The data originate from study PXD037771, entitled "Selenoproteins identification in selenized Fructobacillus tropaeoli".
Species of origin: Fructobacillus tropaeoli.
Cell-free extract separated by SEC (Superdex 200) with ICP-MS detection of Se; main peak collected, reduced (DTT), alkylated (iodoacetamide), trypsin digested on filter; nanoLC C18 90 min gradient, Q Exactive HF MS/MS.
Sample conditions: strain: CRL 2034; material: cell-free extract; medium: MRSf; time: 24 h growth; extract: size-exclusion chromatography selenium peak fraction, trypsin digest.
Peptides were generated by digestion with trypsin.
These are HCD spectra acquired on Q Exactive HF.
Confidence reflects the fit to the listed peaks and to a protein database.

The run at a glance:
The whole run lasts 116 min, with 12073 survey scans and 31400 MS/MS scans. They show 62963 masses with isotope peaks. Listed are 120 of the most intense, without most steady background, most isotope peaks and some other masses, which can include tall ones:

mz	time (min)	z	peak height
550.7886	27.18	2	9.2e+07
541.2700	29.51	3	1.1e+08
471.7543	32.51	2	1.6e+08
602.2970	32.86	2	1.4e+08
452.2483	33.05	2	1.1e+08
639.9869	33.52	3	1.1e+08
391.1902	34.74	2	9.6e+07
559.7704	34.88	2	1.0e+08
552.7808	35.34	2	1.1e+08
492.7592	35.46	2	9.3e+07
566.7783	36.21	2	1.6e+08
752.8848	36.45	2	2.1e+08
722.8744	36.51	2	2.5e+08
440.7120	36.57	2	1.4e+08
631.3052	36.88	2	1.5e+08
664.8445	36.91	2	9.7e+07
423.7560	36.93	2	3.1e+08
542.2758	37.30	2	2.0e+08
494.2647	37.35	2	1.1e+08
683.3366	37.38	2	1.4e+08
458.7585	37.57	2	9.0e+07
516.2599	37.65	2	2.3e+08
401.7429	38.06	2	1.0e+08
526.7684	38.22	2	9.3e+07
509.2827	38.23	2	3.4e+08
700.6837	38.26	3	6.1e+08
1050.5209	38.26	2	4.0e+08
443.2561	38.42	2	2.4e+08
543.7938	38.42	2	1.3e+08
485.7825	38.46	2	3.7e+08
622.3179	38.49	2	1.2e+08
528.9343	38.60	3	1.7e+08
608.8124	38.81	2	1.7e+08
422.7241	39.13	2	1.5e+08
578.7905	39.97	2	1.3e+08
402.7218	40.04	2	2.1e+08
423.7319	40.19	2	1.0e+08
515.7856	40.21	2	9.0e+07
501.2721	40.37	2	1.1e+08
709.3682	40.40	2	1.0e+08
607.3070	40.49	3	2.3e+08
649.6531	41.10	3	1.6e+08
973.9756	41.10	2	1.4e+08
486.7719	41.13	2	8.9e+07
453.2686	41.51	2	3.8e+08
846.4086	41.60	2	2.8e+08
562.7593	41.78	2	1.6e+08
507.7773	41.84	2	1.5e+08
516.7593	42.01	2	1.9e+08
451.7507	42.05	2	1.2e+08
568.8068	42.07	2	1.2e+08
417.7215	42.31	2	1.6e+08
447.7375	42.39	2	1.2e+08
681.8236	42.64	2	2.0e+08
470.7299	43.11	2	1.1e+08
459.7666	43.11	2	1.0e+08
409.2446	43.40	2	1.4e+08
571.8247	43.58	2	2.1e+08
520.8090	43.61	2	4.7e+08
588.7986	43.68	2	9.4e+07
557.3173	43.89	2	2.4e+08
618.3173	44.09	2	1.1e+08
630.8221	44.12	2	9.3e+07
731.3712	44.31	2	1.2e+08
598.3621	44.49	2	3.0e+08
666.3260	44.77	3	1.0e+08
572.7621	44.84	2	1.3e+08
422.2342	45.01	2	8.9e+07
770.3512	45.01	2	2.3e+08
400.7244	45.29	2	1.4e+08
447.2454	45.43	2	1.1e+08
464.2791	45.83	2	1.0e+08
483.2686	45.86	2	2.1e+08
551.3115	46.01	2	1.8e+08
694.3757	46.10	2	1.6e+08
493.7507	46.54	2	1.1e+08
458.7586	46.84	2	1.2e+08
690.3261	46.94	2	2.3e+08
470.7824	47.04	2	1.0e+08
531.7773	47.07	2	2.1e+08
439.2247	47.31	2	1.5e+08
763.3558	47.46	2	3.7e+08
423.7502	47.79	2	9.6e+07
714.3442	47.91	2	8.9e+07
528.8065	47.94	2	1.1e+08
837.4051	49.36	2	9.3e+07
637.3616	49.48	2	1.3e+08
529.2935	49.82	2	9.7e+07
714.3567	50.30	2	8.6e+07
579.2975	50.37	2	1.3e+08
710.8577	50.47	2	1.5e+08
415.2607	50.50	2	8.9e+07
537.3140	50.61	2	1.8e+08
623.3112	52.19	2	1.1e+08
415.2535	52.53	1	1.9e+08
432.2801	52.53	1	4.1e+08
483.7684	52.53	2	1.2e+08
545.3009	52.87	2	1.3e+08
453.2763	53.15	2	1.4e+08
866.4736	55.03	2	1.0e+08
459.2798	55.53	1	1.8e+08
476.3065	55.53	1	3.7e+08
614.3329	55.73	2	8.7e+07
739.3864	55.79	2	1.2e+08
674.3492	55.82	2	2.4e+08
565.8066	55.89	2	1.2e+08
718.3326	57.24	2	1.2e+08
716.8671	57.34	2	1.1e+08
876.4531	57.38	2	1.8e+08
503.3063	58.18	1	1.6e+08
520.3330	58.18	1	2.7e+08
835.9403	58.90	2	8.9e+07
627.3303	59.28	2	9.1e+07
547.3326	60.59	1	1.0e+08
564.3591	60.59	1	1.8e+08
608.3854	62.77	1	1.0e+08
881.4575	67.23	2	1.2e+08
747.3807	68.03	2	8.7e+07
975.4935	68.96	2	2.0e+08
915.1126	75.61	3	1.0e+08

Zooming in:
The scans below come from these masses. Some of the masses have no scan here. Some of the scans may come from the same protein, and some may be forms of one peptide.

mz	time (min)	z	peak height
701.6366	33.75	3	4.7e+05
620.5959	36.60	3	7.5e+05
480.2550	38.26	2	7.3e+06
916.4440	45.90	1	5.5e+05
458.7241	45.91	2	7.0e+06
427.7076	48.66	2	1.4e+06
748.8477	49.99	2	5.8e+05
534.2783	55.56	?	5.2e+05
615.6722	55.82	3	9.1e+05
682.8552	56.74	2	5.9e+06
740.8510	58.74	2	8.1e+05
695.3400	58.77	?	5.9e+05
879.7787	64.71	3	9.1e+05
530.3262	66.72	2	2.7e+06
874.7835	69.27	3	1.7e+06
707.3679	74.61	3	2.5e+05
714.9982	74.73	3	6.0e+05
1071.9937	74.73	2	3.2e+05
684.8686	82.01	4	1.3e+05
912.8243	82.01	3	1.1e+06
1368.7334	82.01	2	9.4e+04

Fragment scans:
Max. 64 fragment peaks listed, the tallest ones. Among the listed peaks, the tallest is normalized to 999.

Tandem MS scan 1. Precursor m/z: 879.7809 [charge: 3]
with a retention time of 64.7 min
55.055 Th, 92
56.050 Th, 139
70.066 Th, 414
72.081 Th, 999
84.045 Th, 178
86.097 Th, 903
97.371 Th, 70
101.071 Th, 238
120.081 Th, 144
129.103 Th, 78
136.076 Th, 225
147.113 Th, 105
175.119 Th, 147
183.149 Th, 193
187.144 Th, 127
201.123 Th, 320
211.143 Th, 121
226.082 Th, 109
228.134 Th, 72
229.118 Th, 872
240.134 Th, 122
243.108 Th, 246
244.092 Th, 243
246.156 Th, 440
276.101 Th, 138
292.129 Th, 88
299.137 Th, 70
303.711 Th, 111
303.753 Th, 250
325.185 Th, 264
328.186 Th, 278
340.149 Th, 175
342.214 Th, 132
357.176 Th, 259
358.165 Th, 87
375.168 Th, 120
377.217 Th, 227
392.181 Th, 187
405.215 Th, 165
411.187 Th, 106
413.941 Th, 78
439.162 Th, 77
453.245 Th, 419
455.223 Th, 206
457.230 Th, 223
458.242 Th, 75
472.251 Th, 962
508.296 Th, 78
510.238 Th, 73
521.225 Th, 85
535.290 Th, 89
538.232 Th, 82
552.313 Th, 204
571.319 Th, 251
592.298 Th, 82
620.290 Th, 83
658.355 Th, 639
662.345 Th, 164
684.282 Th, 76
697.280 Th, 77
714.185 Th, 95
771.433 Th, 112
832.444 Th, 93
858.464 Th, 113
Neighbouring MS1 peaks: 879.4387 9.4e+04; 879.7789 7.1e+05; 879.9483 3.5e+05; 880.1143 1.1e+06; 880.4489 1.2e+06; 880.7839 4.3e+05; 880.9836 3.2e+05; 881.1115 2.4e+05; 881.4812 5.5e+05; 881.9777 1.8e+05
Peak labels: [(175.119, "y1+"), (246.156, "y2+"), (472.251, "y4+"), (571.319, "y5+"), (658.355, "y6+"), (771.433, "y7+"), (858.464, "y8+"), (229.118, "b2+"), (328.186, "b3+"), (457.230, "b4+"), (620.290, "b5+"), (455.223, "y4-NH3+"), (377.217, "y7-H2O++"), (201.123, "a2+"), (592.298, "a5+"), (183.149, "int(PL-CO)"), (211.143, "int(PL)"), (228.134, "int(LN)"), (243.108, "int(NQ)"), (276.101, "int(GAM[Oxidation])"), (292.129, "int(YGA)"), (325.185, "int(PLN)"), (375.168, "int(GAM[Oxidation]V)"), (392.181, "int(VEY)"), (439.162, "int(YGAM[Oxidation])"), (453.245, "int(PLNQ)"), (521.225, "int(EVEY)"), (552.313, "int(PLNQV)"), (70.066, "imm. P"), (72.081, "imm. V"), (84.045, "imm. E-H2O"), (86.097, "imm. L/I"), (101.071, "imm. Q"), (136.076, "imm. Y")]
Peptide call: VEVEYYGAM[Oxidation]VPLNQVASISVPEAR
Match probability: 90%
Protein: Ribosome-recycling factor (frr, A0A3F3GZI4)

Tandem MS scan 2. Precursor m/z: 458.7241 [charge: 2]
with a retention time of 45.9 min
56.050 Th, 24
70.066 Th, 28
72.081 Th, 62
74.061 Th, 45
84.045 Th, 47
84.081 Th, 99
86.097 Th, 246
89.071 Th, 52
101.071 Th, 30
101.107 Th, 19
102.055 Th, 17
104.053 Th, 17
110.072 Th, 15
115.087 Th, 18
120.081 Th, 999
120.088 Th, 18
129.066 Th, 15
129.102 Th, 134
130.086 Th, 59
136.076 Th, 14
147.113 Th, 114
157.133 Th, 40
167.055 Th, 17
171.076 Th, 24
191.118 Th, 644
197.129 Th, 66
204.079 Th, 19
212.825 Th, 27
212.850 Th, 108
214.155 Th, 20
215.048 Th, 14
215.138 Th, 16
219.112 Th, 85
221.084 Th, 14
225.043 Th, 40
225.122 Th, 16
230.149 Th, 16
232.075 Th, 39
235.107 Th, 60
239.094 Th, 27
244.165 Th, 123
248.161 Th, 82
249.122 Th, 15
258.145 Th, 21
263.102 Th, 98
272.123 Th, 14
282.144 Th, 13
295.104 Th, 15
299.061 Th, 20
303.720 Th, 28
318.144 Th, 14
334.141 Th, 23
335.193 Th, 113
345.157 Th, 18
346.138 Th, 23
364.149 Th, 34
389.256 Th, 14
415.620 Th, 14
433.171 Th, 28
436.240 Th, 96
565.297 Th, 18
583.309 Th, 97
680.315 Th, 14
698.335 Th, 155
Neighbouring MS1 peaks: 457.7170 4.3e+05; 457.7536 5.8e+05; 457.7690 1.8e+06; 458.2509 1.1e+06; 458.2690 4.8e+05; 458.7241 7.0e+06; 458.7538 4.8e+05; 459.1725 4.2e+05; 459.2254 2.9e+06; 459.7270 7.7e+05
Peak labels: [(147.113, "y1+"), (248.161, "y2+"), (335.193, "y3+"), (436.240, "y4+"), (583.309, "y5+"), (698.335, "y6+"), (219.112, "b2+"), (334.141, "b3+"), (129.102, "y1-H2O+"), (130.086, "y1-NH3+"), (230.149, "y2-H2O+"), (565.297, "y5-H2O+"), (191.118, "a2+"), (235.107, "int(FD-CO)"), (249.122, "int(FT)"), (263.102, "int(FD)"), (346.138, "int(DFT-H2O)"), (364.149, "int(DFT)"), (74.061, "imm. T"), (84.081, "imm. K-NH3"), (101.107, "imm. K"), (120.081, "imm. F")]
Peptide call: AFDFTSTK
Match probability: 99%
Protein: Ribosome-recycling factor (frr, A0A3F3GZI4)

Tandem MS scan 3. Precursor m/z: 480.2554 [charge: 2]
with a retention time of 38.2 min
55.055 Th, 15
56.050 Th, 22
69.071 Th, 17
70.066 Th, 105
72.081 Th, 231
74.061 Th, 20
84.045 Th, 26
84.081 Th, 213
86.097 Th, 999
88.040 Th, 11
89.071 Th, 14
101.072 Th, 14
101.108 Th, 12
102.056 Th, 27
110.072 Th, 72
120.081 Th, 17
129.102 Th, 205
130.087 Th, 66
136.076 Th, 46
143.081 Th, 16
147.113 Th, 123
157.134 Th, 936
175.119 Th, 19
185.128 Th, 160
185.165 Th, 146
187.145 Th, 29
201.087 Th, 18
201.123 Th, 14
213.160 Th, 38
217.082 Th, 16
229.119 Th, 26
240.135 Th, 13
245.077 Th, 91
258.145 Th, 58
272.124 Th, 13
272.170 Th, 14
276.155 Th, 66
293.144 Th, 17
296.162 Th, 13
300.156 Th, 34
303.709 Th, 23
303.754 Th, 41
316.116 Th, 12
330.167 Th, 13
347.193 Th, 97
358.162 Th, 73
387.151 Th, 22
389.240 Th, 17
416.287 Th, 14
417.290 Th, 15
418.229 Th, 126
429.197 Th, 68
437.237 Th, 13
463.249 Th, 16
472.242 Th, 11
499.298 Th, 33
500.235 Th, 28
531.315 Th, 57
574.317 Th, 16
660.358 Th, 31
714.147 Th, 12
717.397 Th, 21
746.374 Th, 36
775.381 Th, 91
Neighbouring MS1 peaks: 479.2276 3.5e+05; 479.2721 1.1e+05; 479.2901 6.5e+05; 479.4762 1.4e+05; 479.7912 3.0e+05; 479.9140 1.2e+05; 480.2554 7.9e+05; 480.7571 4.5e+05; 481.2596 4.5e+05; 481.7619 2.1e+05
Peak labels: [(147.113, "y1+"), (276.155, "y2+"), (347.193, "y3+"), (418.229, "y4+"), (531.315, "y5+"), (660.358, "y6+"), (775.381, "y7+"), (185.128, "b2+"), (300.156, "b3+"), (429.197, "b4+"), (129.102, "y1-H2O+"), (130.087, "y1-NH3+"), (258.145, "y2-H2O+"), (330.167, "y3-NH3+"), (157.134, "a2+"), (143.081, "int(AA)"), (201.087, "int(AE)"), (201.123, "int(ID-CO)"), (217.082, "int(DE-CO)"), (229.119, "int(ID)"), (245.077, "int(DE)"), (272.124, "int(AAE)"), (358.162, "int(IDE)"), (84.045, "imm. E-H2O"), (84.081, "imm. K-NH3"), (86.097, "imm. L/I"), (88.040, "imm. D"), (101.108, "imm. K"), (102.056, "imm. E")]
Peptide call: AIDEIAAEK
Match probability: 99%
Protein: Ribosome-recycling factor (frr, A0A3F3GZI4)

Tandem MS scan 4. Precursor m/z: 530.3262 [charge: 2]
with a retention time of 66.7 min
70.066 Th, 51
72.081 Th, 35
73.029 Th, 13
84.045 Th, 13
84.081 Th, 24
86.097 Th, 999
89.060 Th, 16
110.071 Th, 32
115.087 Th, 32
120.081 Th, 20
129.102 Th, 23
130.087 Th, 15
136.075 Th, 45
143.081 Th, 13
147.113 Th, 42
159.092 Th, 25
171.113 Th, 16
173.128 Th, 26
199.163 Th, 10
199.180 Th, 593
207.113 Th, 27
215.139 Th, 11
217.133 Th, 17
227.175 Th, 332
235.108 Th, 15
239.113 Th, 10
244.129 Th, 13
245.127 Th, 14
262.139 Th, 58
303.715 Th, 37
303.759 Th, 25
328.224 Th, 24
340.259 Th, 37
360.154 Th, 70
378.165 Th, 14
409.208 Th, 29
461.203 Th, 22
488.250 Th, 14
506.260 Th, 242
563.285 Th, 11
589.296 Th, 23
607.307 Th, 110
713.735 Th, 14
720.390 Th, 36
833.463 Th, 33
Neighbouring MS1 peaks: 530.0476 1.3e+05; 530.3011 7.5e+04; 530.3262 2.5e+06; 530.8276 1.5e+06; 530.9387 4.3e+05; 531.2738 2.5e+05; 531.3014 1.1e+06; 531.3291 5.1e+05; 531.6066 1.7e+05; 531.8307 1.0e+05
Peak labels: [(147.113, "y1+"), (262.139, "y2+"), (409.208, "y3+"), (506.260, "y4+"), (607.307, "y5+"), (720.390, "y6+"), (227.175, "b2+"), (340.259, "b3+"), (129.102, "y1-H2O+"), (130.087, "y1-NH3+"), (244.129, "y2-H2O+"), (488.250, "y4-H2O+"), (589.296, "y5-H2O+"), (199.180, "a2+"), (215.139, "int(IT)"), (217.133, "int(PF-CO)"), (245.127, "int(PF)"), (328.224, "int(LIT)"), (360.154, "int(PFD)"), (461.203, "int(TPFD)"), (70.066, "imm. P"), (84.081, "imm. K-NH3"), (86.097, "imm. L/I"), (120.081, "imm. F")]
Peptide call: LLLITPFDK
Match probability: 99%
Protein: Ribosome-recycling factor (frr, A0A3F3GZI4)

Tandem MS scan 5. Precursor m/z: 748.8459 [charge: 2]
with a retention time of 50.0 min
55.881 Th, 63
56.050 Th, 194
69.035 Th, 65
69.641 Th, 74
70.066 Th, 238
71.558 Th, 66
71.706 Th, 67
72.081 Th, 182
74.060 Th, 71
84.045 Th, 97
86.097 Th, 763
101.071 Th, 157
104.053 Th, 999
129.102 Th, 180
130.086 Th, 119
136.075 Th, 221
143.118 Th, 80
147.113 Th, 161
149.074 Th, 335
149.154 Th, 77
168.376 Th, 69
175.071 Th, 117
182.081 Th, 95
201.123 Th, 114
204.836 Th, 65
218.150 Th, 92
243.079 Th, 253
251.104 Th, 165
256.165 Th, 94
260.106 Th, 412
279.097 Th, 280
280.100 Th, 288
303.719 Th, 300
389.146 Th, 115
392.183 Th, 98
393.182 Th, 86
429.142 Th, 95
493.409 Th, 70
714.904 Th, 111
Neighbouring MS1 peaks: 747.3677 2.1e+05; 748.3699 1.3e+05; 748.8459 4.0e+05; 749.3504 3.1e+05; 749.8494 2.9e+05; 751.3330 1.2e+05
Peak labels: [(147.113, "y1+"), (218.150, "y2+"), (260.106, "b2+"), (389.146, "b3+"), (129.102, "y1-H2O+"), (130.086, "y1-NH3+"), (201.123, "y2-NH3+"), (243.079, "b2-NH3+"), (429.142, "b4-NH3+"), (84.045, "imm. E-H2O"), (86.097, "imm. L/I"), (101.071, "imm. Q"), (104.053, "imm. M")]
Peptide call: MQEGINSLM[Oxidation]QMAK
Match probability: 70%
Also possible: MQEGINSLMQM[Oxidation]AK (prob. 20%)
Protein: Acetyl-coenzyme A carboxylase carboxyl transferase subunit beta (accD, A0A3F3HG16)

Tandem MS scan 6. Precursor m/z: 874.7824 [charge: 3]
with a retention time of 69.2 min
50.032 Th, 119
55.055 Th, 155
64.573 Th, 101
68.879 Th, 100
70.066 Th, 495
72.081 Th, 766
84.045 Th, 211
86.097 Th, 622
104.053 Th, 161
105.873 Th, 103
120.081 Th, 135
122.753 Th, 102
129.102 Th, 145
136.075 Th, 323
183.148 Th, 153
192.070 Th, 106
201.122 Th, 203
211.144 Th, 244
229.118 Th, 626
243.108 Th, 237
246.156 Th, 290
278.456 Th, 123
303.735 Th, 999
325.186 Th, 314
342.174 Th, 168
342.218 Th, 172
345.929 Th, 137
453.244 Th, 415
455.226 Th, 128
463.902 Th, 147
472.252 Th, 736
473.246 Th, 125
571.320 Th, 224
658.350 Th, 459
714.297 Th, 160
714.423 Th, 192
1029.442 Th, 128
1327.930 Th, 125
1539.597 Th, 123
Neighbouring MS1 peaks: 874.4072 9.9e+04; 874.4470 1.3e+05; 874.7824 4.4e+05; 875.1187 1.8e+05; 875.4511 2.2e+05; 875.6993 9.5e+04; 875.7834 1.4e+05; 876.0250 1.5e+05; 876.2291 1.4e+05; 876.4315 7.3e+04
Peak labels: [(246.156, "y2+"), (472.252, "y4+"), (571.320, "y5+"), (658.350, "y6+"), (229.118, "b2+"), (455.226, "y4-NH3+"), (201.122, "a2+"), (183.148, "int(PL-CO)"), (211.144, "int(PL)"), (243.108, "int(NQ)"), (325.186, "int(PLN)"), (342.174, "int(NQV)"), (453.244, "int(PLNQ)"), (70.066, "imm. P"), (72.081, "imm. V"), (84.045, "imm. E-H2O"), (86.097, "imm. L/I"), (104.053, "imm. M"), (136.075, "imm. Y")]
Peptide call: VEVEYYGAMVPLNQVASISVPEAR picked at isotope +1
Match probability: 60%
Protein: Ribosome-recycling factor (frr, A0A3F3GZI4), if the peptide is right

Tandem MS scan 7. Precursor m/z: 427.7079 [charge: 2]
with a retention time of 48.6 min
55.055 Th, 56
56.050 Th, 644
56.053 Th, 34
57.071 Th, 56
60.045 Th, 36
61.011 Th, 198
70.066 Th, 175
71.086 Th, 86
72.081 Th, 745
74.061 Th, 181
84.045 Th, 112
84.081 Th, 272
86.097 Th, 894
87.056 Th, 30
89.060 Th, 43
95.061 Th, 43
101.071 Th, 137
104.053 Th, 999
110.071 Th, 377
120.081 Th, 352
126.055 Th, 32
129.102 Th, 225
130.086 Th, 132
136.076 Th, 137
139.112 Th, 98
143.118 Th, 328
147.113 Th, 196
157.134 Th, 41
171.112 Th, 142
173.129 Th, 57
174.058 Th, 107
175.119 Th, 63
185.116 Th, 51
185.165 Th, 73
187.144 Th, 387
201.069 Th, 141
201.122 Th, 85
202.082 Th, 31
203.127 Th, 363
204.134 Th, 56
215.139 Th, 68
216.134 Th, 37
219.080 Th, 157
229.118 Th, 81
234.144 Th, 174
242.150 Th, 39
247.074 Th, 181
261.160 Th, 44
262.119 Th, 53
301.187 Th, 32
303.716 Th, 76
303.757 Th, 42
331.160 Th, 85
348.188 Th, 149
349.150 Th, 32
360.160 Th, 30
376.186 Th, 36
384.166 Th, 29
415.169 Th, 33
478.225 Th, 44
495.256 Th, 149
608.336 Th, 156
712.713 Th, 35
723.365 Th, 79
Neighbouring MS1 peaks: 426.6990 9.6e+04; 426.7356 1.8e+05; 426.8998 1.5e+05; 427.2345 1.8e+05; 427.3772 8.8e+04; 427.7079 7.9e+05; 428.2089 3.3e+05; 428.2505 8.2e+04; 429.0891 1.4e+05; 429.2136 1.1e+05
Peak labels: [(147.113, "y1+"), (234.144, "y2+"), (348.188, "y3+"), (495.256, "y4+"), (608.336, "y5+"), (723.365, "y6+"), (247.074, "b2+"), (360.160, "b3+"), (129.102, "y1-H2O+"), (130.086, "y1-NH3+"), (216.134, "y2-H2O+"), (331.160, "y3-NH3+"), (478.225, "y4-NH3+"), (219.080, "a2+"), (349.150, "int(FNS)"), (376.186, "int(DLF)"), (60.045, "imm. S"), (84.081, "imm. K-NH3"), (86.097, "imm. L/I"), (87.056, "imm. N"), (104.053, "imm. M"), (120.081, "imm. F")]
Peptide call: MDLFNSK
Match probability: 99%
Protein: Acetyl-coenzyme A carboxylase carboxyl transferase subunit beta (accD, A0A3F3HG16)

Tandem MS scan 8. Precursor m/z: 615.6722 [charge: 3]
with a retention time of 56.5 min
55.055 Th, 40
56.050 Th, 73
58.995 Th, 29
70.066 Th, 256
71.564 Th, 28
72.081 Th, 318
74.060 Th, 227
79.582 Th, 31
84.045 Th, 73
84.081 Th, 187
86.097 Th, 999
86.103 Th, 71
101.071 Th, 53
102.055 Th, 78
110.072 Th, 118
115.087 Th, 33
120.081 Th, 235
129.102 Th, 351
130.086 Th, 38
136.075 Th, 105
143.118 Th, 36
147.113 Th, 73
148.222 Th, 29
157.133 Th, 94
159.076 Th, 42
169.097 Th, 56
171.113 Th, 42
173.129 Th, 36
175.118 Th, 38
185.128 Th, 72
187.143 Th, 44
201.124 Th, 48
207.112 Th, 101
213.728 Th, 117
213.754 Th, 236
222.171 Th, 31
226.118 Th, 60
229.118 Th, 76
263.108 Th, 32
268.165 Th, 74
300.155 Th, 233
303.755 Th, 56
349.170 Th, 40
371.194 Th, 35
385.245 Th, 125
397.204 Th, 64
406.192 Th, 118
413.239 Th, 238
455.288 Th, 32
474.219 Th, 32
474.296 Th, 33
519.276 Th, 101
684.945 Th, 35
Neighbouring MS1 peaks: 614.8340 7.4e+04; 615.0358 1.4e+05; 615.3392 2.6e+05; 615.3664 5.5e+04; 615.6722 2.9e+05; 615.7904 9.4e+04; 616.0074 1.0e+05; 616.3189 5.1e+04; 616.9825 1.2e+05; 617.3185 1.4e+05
Peak labels: no ion series assigned
Peptide call: not identified

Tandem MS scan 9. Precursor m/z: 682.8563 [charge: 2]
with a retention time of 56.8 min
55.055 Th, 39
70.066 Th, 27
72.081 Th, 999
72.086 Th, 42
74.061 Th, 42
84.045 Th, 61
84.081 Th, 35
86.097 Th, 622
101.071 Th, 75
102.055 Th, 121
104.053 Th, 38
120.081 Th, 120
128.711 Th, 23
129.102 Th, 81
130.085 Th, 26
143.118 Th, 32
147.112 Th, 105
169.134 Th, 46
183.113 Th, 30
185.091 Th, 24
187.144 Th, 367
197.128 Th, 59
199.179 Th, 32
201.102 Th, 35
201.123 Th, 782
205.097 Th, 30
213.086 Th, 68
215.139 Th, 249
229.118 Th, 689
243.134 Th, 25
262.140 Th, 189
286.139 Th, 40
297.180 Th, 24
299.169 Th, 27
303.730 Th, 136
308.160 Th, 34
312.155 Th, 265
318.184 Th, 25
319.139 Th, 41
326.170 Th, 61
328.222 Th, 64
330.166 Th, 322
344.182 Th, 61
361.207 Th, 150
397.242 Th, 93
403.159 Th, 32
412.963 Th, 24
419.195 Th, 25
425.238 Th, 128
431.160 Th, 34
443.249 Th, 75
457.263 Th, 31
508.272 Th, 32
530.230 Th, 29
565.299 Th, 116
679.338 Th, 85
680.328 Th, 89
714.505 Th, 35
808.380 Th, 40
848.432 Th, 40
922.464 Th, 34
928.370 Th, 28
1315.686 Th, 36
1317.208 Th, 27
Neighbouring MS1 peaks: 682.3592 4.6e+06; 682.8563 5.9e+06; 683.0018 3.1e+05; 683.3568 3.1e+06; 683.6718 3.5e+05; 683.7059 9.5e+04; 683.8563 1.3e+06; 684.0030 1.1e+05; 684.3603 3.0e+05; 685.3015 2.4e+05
Peak labels: [(147.112, "y1+"), (262.140, "y2+"), (361.207, "y3+"), (508.272, "y4+"), (565.299, "y5+"), (679.338, "y6+"), (808.380, "y7+"), (229.118, "b2+"), (330.166, "b3+"), (443.249, "b4+"), (129.102, "y1-H2O+"), (130.085, "y1-NH3+"), (344.182, "y3-NH3+"), (312.155, "b3-H2O+"), (425.238, "b4-H2O+"), (201.123, "a2+"), (187.144, "int(TL-CO)"), (197.128, "int(TL-H2O)"), (205.097, "int(GF)"), (215.139, "int(TL)"), (243.134, "int(LE)"), (319.139, "int(NGF)"), (328.222, "int(TLL)"), (457.263, "int(ETLL)"), (72.081, "imm. V"), (74.061, "imm. T"), (84.045, "imm. E-H2O"), (84.081, "imm. K-NH3"), (86.097, "imm. L/I"), (102.055, "imm. E"), (120.081, "imm. F")]
Peptide call: VETLLENGFVDK picked at isotope +1
Match probability: 85%
Protein: Acetyl-coenzyme A carboxylase carboxyl transferase subunit beta (accD, A0A3F3HG16)

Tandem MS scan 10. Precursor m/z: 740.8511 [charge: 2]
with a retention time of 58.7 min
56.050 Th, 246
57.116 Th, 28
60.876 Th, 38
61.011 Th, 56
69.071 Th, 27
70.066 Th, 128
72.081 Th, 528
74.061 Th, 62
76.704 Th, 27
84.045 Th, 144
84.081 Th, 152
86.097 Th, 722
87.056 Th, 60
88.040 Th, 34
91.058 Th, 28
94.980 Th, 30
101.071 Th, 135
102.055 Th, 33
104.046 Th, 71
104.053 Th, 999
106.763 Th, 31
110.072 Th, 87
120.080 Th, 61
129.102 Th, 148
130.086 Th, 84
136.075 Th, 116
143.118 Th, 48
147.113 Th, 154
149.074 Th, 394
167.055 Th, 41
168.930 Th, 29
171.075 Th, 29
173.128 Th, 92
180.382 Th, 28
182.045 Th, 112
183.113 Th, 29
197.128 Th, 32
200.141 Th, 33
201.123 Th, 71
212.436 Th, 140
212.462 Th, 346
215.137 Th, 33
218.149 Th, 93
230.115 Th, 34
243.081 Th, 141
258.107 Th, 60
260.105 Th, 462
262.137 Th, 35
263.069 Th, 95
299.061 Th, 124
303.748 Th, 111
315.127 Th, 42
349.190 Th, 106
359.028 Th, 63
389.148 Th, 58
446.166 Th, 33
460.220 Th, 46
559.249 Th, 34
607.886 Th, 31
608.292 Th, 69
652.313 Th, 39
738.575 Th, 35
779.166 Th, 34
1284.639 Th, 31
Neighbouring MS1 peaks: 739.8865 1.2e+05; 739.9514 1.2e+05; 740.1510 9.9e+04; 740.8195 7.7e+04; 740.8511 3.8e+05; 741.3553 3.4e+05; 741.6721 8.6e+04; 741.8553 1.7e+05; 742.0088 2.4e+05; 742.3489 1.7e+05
Peak labels: [(147.113, "y1+"), (218.149, "y2+"), (349.190, "y3+"), (608.292, "y5+"), (260.105, "b2+"), (389.148, "b3+"), (446.166, "b4+"), (559.249, "b5+"), (129.102, "y1-H2O+"), (130.086, "y1-NH3+"), (200.141, "y2-H2O+"), (201.123, "y2-NH3+"), (460.220, "y4-NH3+"), (243.081, "b2-NH3+"), (230.115, "int(QE-CO)"), (258.107, "int(QE)"), (315.127, "int(QEG)"), (84.045, "imm. E-H2O"), (84.081, "imm. K-NH3"), (86.097, "imm. L/I"), (87.056, "imm. N"), (101.071, "imm. Q"), (102.055, "imm. E"), (104.053, "imm. M")]
Peptide call: MQEGINSLMQMAK
Match probability: 99%
Protein: Acetyl-coenzyme A carboxylase carboxyl transferase subunit beta (accD, A0A3F3HG16)

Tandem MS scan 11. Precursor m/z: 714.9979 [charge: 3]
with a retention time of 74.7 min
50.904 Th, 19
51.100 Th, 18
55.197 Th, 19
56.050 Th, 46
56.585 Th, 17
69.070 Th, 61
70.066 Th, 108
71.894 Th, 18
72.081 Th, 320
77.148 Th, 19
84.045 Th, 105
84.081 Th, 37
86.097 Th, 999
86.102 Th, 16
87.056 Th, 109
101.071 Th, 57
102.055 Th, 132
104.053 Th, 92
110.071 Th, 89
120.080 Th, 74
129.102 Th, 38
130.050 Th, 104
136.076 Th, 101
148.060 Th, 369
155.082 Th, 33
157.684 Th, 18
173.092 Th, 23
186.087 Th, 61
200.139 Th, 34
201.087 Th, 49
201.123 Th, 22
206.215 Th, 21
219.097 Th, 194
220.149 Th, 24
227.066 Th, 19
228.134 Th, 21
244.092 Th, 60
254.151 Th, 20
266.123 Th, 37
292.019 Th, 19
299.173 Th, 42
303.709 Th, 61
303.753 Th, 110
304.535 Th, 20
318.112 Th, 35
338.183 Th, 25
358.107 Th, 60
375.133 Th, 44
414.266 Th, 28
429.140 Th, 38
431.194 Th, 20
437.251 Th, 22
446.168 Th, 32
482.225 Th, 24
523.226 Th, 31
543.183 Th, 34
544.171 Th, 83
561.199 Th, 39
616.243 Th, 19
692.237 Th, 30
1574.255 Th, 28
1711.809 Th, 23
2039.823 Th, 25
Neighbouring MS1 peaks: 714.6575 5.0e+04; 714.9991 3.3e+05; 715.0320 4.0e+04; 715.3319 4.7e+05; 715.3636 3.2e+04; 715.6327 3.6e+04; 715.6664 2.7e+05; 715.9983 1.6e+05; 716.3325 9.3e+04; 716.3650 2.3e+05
Peak labels: [(148.060, "y1+"), (219.097, "y2+"), (244.092, "b2+"), (375.133, "b3+"), (446.168, "b4+"), (561.199, "b5+"), (692.237, "b6+"), (130.050, "y1-H2O+"), (201.087, "y2-H2O+"), (227.066, "b2-NH3+"), (358.107, "b3-NH3+"), (429.140, "b4-NH3+"), (543.183, "b5-H2O+"), (544.171, "b5-NH3+"), (101.071, "a1+"), (186.087, "int(AN)"), (200.139, "int(NI-CO)"), (201.123, "int(SL)"), (228.134, "int(NI)"), (266.123, "int(HQ)"), (299.173, "int(IAN)"), (318.112, "int(DMA)"), (338.183, "int(SLH)"), (431.194, "int(ADMI)"), (437.251, "int(VSLH)"), (523.226, "int(HQQE)"), (72.081, "imm. V"), (84.045, "imm. E-H2O"), (86.097, "imm. L/I"), (87.056, "imm. N"), (102.055, "imm. E"), (104.053, "imm. M"), (110.071, "imm. H")]
Peptide call: QDMADMIANIVSLHQQEAE
Match probability: 90%
Protein: Acetyl-coenzyme A carboxylase carboxyl transferase subunit beta (accD, A0A3F3HG16)

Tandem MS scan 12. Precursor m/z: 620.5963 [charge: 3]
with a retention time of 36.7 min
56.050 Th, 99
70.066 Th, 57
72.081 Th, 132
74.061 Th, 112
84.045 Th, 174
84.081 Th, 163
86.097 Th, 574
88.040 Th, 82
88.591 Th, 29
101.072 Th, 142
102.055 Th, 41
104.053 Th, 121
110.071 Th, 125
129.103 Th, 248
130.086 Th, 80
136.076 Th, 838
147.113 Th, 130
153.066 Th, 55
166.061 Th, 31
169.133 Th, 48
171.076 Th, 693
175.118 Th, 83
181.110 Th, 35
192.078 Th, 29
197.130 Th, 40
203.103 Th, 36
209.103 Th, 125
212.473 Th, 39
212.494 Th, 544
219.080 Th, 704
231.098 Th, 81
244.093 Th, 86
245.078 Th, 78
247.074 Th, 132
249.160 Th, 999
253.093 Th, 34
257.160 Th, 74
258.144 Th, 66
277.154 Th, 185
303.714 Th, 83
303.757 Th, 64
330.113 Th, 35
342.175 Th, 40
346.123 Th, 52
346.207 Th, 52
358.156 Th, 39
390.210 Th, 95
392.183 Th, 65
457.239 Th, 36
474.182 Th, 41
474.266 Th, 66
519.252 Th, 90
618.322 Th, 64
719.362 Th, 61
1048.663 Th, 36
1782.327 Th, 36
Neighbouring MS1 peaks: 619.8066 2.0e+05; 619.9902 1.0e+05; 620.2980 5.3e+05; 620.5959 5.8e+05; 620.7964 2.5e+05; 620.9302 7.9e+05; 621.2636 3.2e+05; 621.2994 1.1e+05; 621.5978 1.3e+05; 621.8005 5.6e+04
Peak labels: [(147.113, "y1+"), (74.061, "y1++"), (346.207, "y3+"), (474.266, "y4+"), (247.074, "b2+"), (129.103, "y1-H2O+"), (130.086, "y1-NH3+"), (257.160, "y2-H2O+"), (258.144, "y2-NH3+"), (457.239, "y4-NH3+"), (330.113, "b3-H2O+"), (88.040, "a1+"), (219.080, "a2+"), (346.123, "int(TED)"), (474.182, "int(TEDQ)"), (72.081, "imm. V"), (84.045, "imm. E-H2O"), (84.081, "imm. K-NH3"), (101.072, "imm. Q"), (102.055, "imm. E"), (104.053, "imm. M"), (110.071, "imm. H")]
Peptide call: DMTEDQVHDAEDQAQK
Match probability: 90%
Protein: Ribosome-recycling factor (frr, A0A3F3GZI4)

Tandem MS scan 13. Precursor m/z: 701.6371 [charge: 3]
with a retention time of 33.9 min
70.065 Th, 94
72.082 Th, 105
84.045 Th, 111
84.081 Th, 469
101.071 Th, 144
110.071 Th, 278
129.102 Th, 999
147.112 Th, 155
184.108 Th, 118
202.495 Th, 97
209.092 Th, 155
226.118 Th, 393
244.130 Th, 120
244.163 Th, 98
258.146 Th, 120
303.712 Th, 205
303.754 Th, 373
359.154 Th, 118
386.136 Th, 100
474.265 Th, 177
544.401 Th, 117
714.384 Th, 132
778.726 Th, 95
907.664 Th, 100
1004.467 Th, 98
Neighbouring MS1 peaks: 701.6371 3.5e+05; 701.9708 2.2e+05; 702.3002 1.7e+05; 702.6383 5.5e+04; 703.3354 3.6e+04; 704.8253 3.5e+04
Peak labels: [(147.112, "y1+"), (474.265, "y4+"), (244.130, "b2+"), (359.154, "b3+"), (129.102, "y1-H2O+"), (258.146, "y2-NH3+"), (226.118, "b2-H2O+"), (72.082, "imm. V"), (84.045, "imm. E-H2O"), (84.081, "imm. K-NH3"), (101.071, "imm. Q"), (110.071, "imm. H")]
Peptide call: DKDMTEDQVHDAEDQAQK
Match probability: 60%
Protein: Ribosome-recycling factor (frr, A0A3F3GZI4), if the peptide is right

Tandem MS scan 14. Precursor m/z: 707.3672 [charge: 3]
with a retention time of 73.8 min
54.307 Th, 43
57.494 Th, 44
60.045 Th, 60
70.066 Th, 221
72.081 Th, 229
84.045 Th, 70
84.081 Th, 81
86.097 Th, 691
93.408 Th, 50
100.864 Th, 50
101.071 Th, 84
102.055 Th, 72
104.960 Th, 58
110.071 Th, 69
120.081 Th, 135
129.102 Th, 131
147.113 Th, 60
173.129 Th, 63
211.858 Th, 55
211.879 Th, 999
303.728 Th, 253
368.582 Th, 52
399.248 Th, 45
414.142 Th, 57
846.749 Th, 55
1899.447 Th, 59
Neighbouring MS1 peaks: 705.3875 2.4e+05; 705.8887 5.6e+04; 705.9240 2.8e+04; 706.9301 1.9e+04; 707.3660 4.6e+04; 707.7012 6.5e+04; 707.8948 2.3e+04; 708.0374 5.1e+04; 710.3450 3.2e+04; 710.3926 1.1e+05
Peak labels: no ion series assigned
Peptide call: no peptide assigned

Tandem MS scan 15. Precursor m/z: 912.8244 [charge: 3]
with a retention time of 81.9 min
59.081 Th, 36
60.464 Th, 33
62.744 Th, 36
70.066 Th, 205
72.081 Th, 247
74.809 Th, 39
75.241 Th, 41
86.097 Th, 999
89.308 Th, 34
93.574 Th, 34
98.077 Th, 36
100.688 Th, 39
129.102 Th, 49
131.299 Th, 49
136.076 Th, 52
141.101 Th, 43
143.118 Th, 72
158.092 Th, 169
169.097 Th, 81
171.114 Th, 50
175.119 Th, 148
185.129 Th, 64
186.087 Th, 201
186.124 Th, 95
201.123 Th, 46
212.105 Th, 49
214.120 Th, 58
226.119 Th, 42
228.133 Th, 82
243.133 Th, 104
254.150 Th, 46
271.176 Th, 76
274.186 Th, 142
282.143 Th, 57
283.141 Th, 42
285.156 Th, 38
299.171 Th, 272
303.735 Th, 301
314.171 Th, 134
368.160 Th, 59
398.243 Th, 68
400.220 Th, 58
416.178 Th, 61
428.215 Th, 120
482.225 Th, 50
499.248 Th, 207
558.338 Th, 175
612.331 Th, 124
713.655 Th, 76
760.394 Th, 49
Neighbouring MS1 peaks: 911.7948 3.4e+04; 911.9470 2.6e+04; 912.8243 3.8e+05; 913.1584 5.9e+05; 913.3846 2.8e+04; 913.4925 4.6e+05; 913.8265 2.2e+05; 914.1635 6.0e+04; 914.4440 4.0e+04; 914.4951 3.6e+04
Peak labels: [(175.119, "y1+"), (274.186, "y2+"), (558.338, "y5+"), (760.394, "y7+"), (186.087, "b2+"), (299.171, "b3+"), (428.215, "b4+"), (499.248, "b5+"), (612.331, "b6+"), (282.143, "b3-NH3+"), (482.225, "b5-NH3+"), (158.092, "a2+"), (271.176, "a3+"), (400.220, "a4+"), (141.101, "int(PA-CO)"), (143.118, "int(LG-CO)"), (169.097, "int(PA)"), (171.114, "int(LG)"), (185.129, "int(AL)"), (186.124, "int(NV-CO)"), (201.123, "int(VT)"), (212.105, "int(NP)"), (214.120, "int(NV)"), (228.133, "int(IN)"), (243.133, "int(LE)"), (283.141, "int(NPA)"), (285.156, "int(GLN)"), (314.171, "int(ALE)"), (416.178, "int(NVSD)"), (70.066, "imm. P"), (72.081, "imm. V"), (86.097, "imm. L/I")]
Peptide call: NALEAIVTAINVSDLGLNPASDGNIVR
Match probability: 90%
Protein: Ribosome-recycling factor (frr, A0A3F3GZI4)

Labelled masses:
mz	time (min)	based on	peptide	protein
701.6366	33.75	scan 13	DKDMTEDQVHDAEDQAQK (uncertain)	frr, if the peptide is right
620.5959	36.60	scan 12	DMTEDQVHDAEDQAQK	frr
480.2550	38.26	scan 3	AIDEIAAEK	frr
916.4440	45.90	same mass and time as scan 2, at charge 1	AFDFTSTK	frr
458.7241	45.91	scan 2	AFDFTSTK	frr
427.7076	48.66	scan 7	MDLFNSK	accD
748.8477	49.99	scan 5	MQEGINSLM[Oxidation]QMAK (site uncertain)	accD
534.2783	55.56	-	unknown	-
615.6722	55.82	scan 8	unknown	-
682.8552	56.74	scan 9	VETLLENGFVDK picked at isotope +1	accD
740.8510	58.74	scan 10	MQEGINSLMQMAK	accD
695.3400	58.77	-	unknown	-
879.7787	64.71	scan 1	VEVEYYGAM[Oxidation]VPLNQVASISVPEAR	frr
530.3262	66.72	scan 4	LLLITPFDK	frr
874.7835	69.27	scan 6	VEVEYYGAMVPLNQVASISVPEAR picked at isotope +1 (uncertain)	frr, if the peptide is right
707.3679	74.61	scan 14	unknown	-
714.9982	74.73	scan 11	QDMADMIANIVSLHQQEAE	accD
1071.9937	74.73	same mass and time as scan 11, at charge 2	QDMADMIANIVSLHQQEAE	accD
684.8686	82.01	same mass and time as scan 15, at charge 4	NALEAIVTAINVSDLGLNPASDGNIVR	frr
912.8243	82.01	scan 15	NALEAIVTAINVSDLGLNPASDGNIVR	frr
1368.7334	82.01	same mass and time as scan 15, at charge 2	NALEAIVTAINVSDLGLNPASDGNIVR	frr

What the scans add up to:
- Scans 1, 2, 3, 4, 12 and 15: 6 peptides of Ribosome-recycling factor (frr, A0A3F3GZI4). These scans cover residues 2-9, 39-98, 143-158 and 166-174 of its 181 residues. Scans 6 and 13 may belong here too.
- Scans 5, 7, 9, 10 and 11: 4 peptides of Acetyl-coenzyme A carboxylase carboxyl transferase subunit beta (accD, A0A3F3HG16). These scans cover residues 1-7, 165-177, 246-257 and 262-280 of its 280 residues.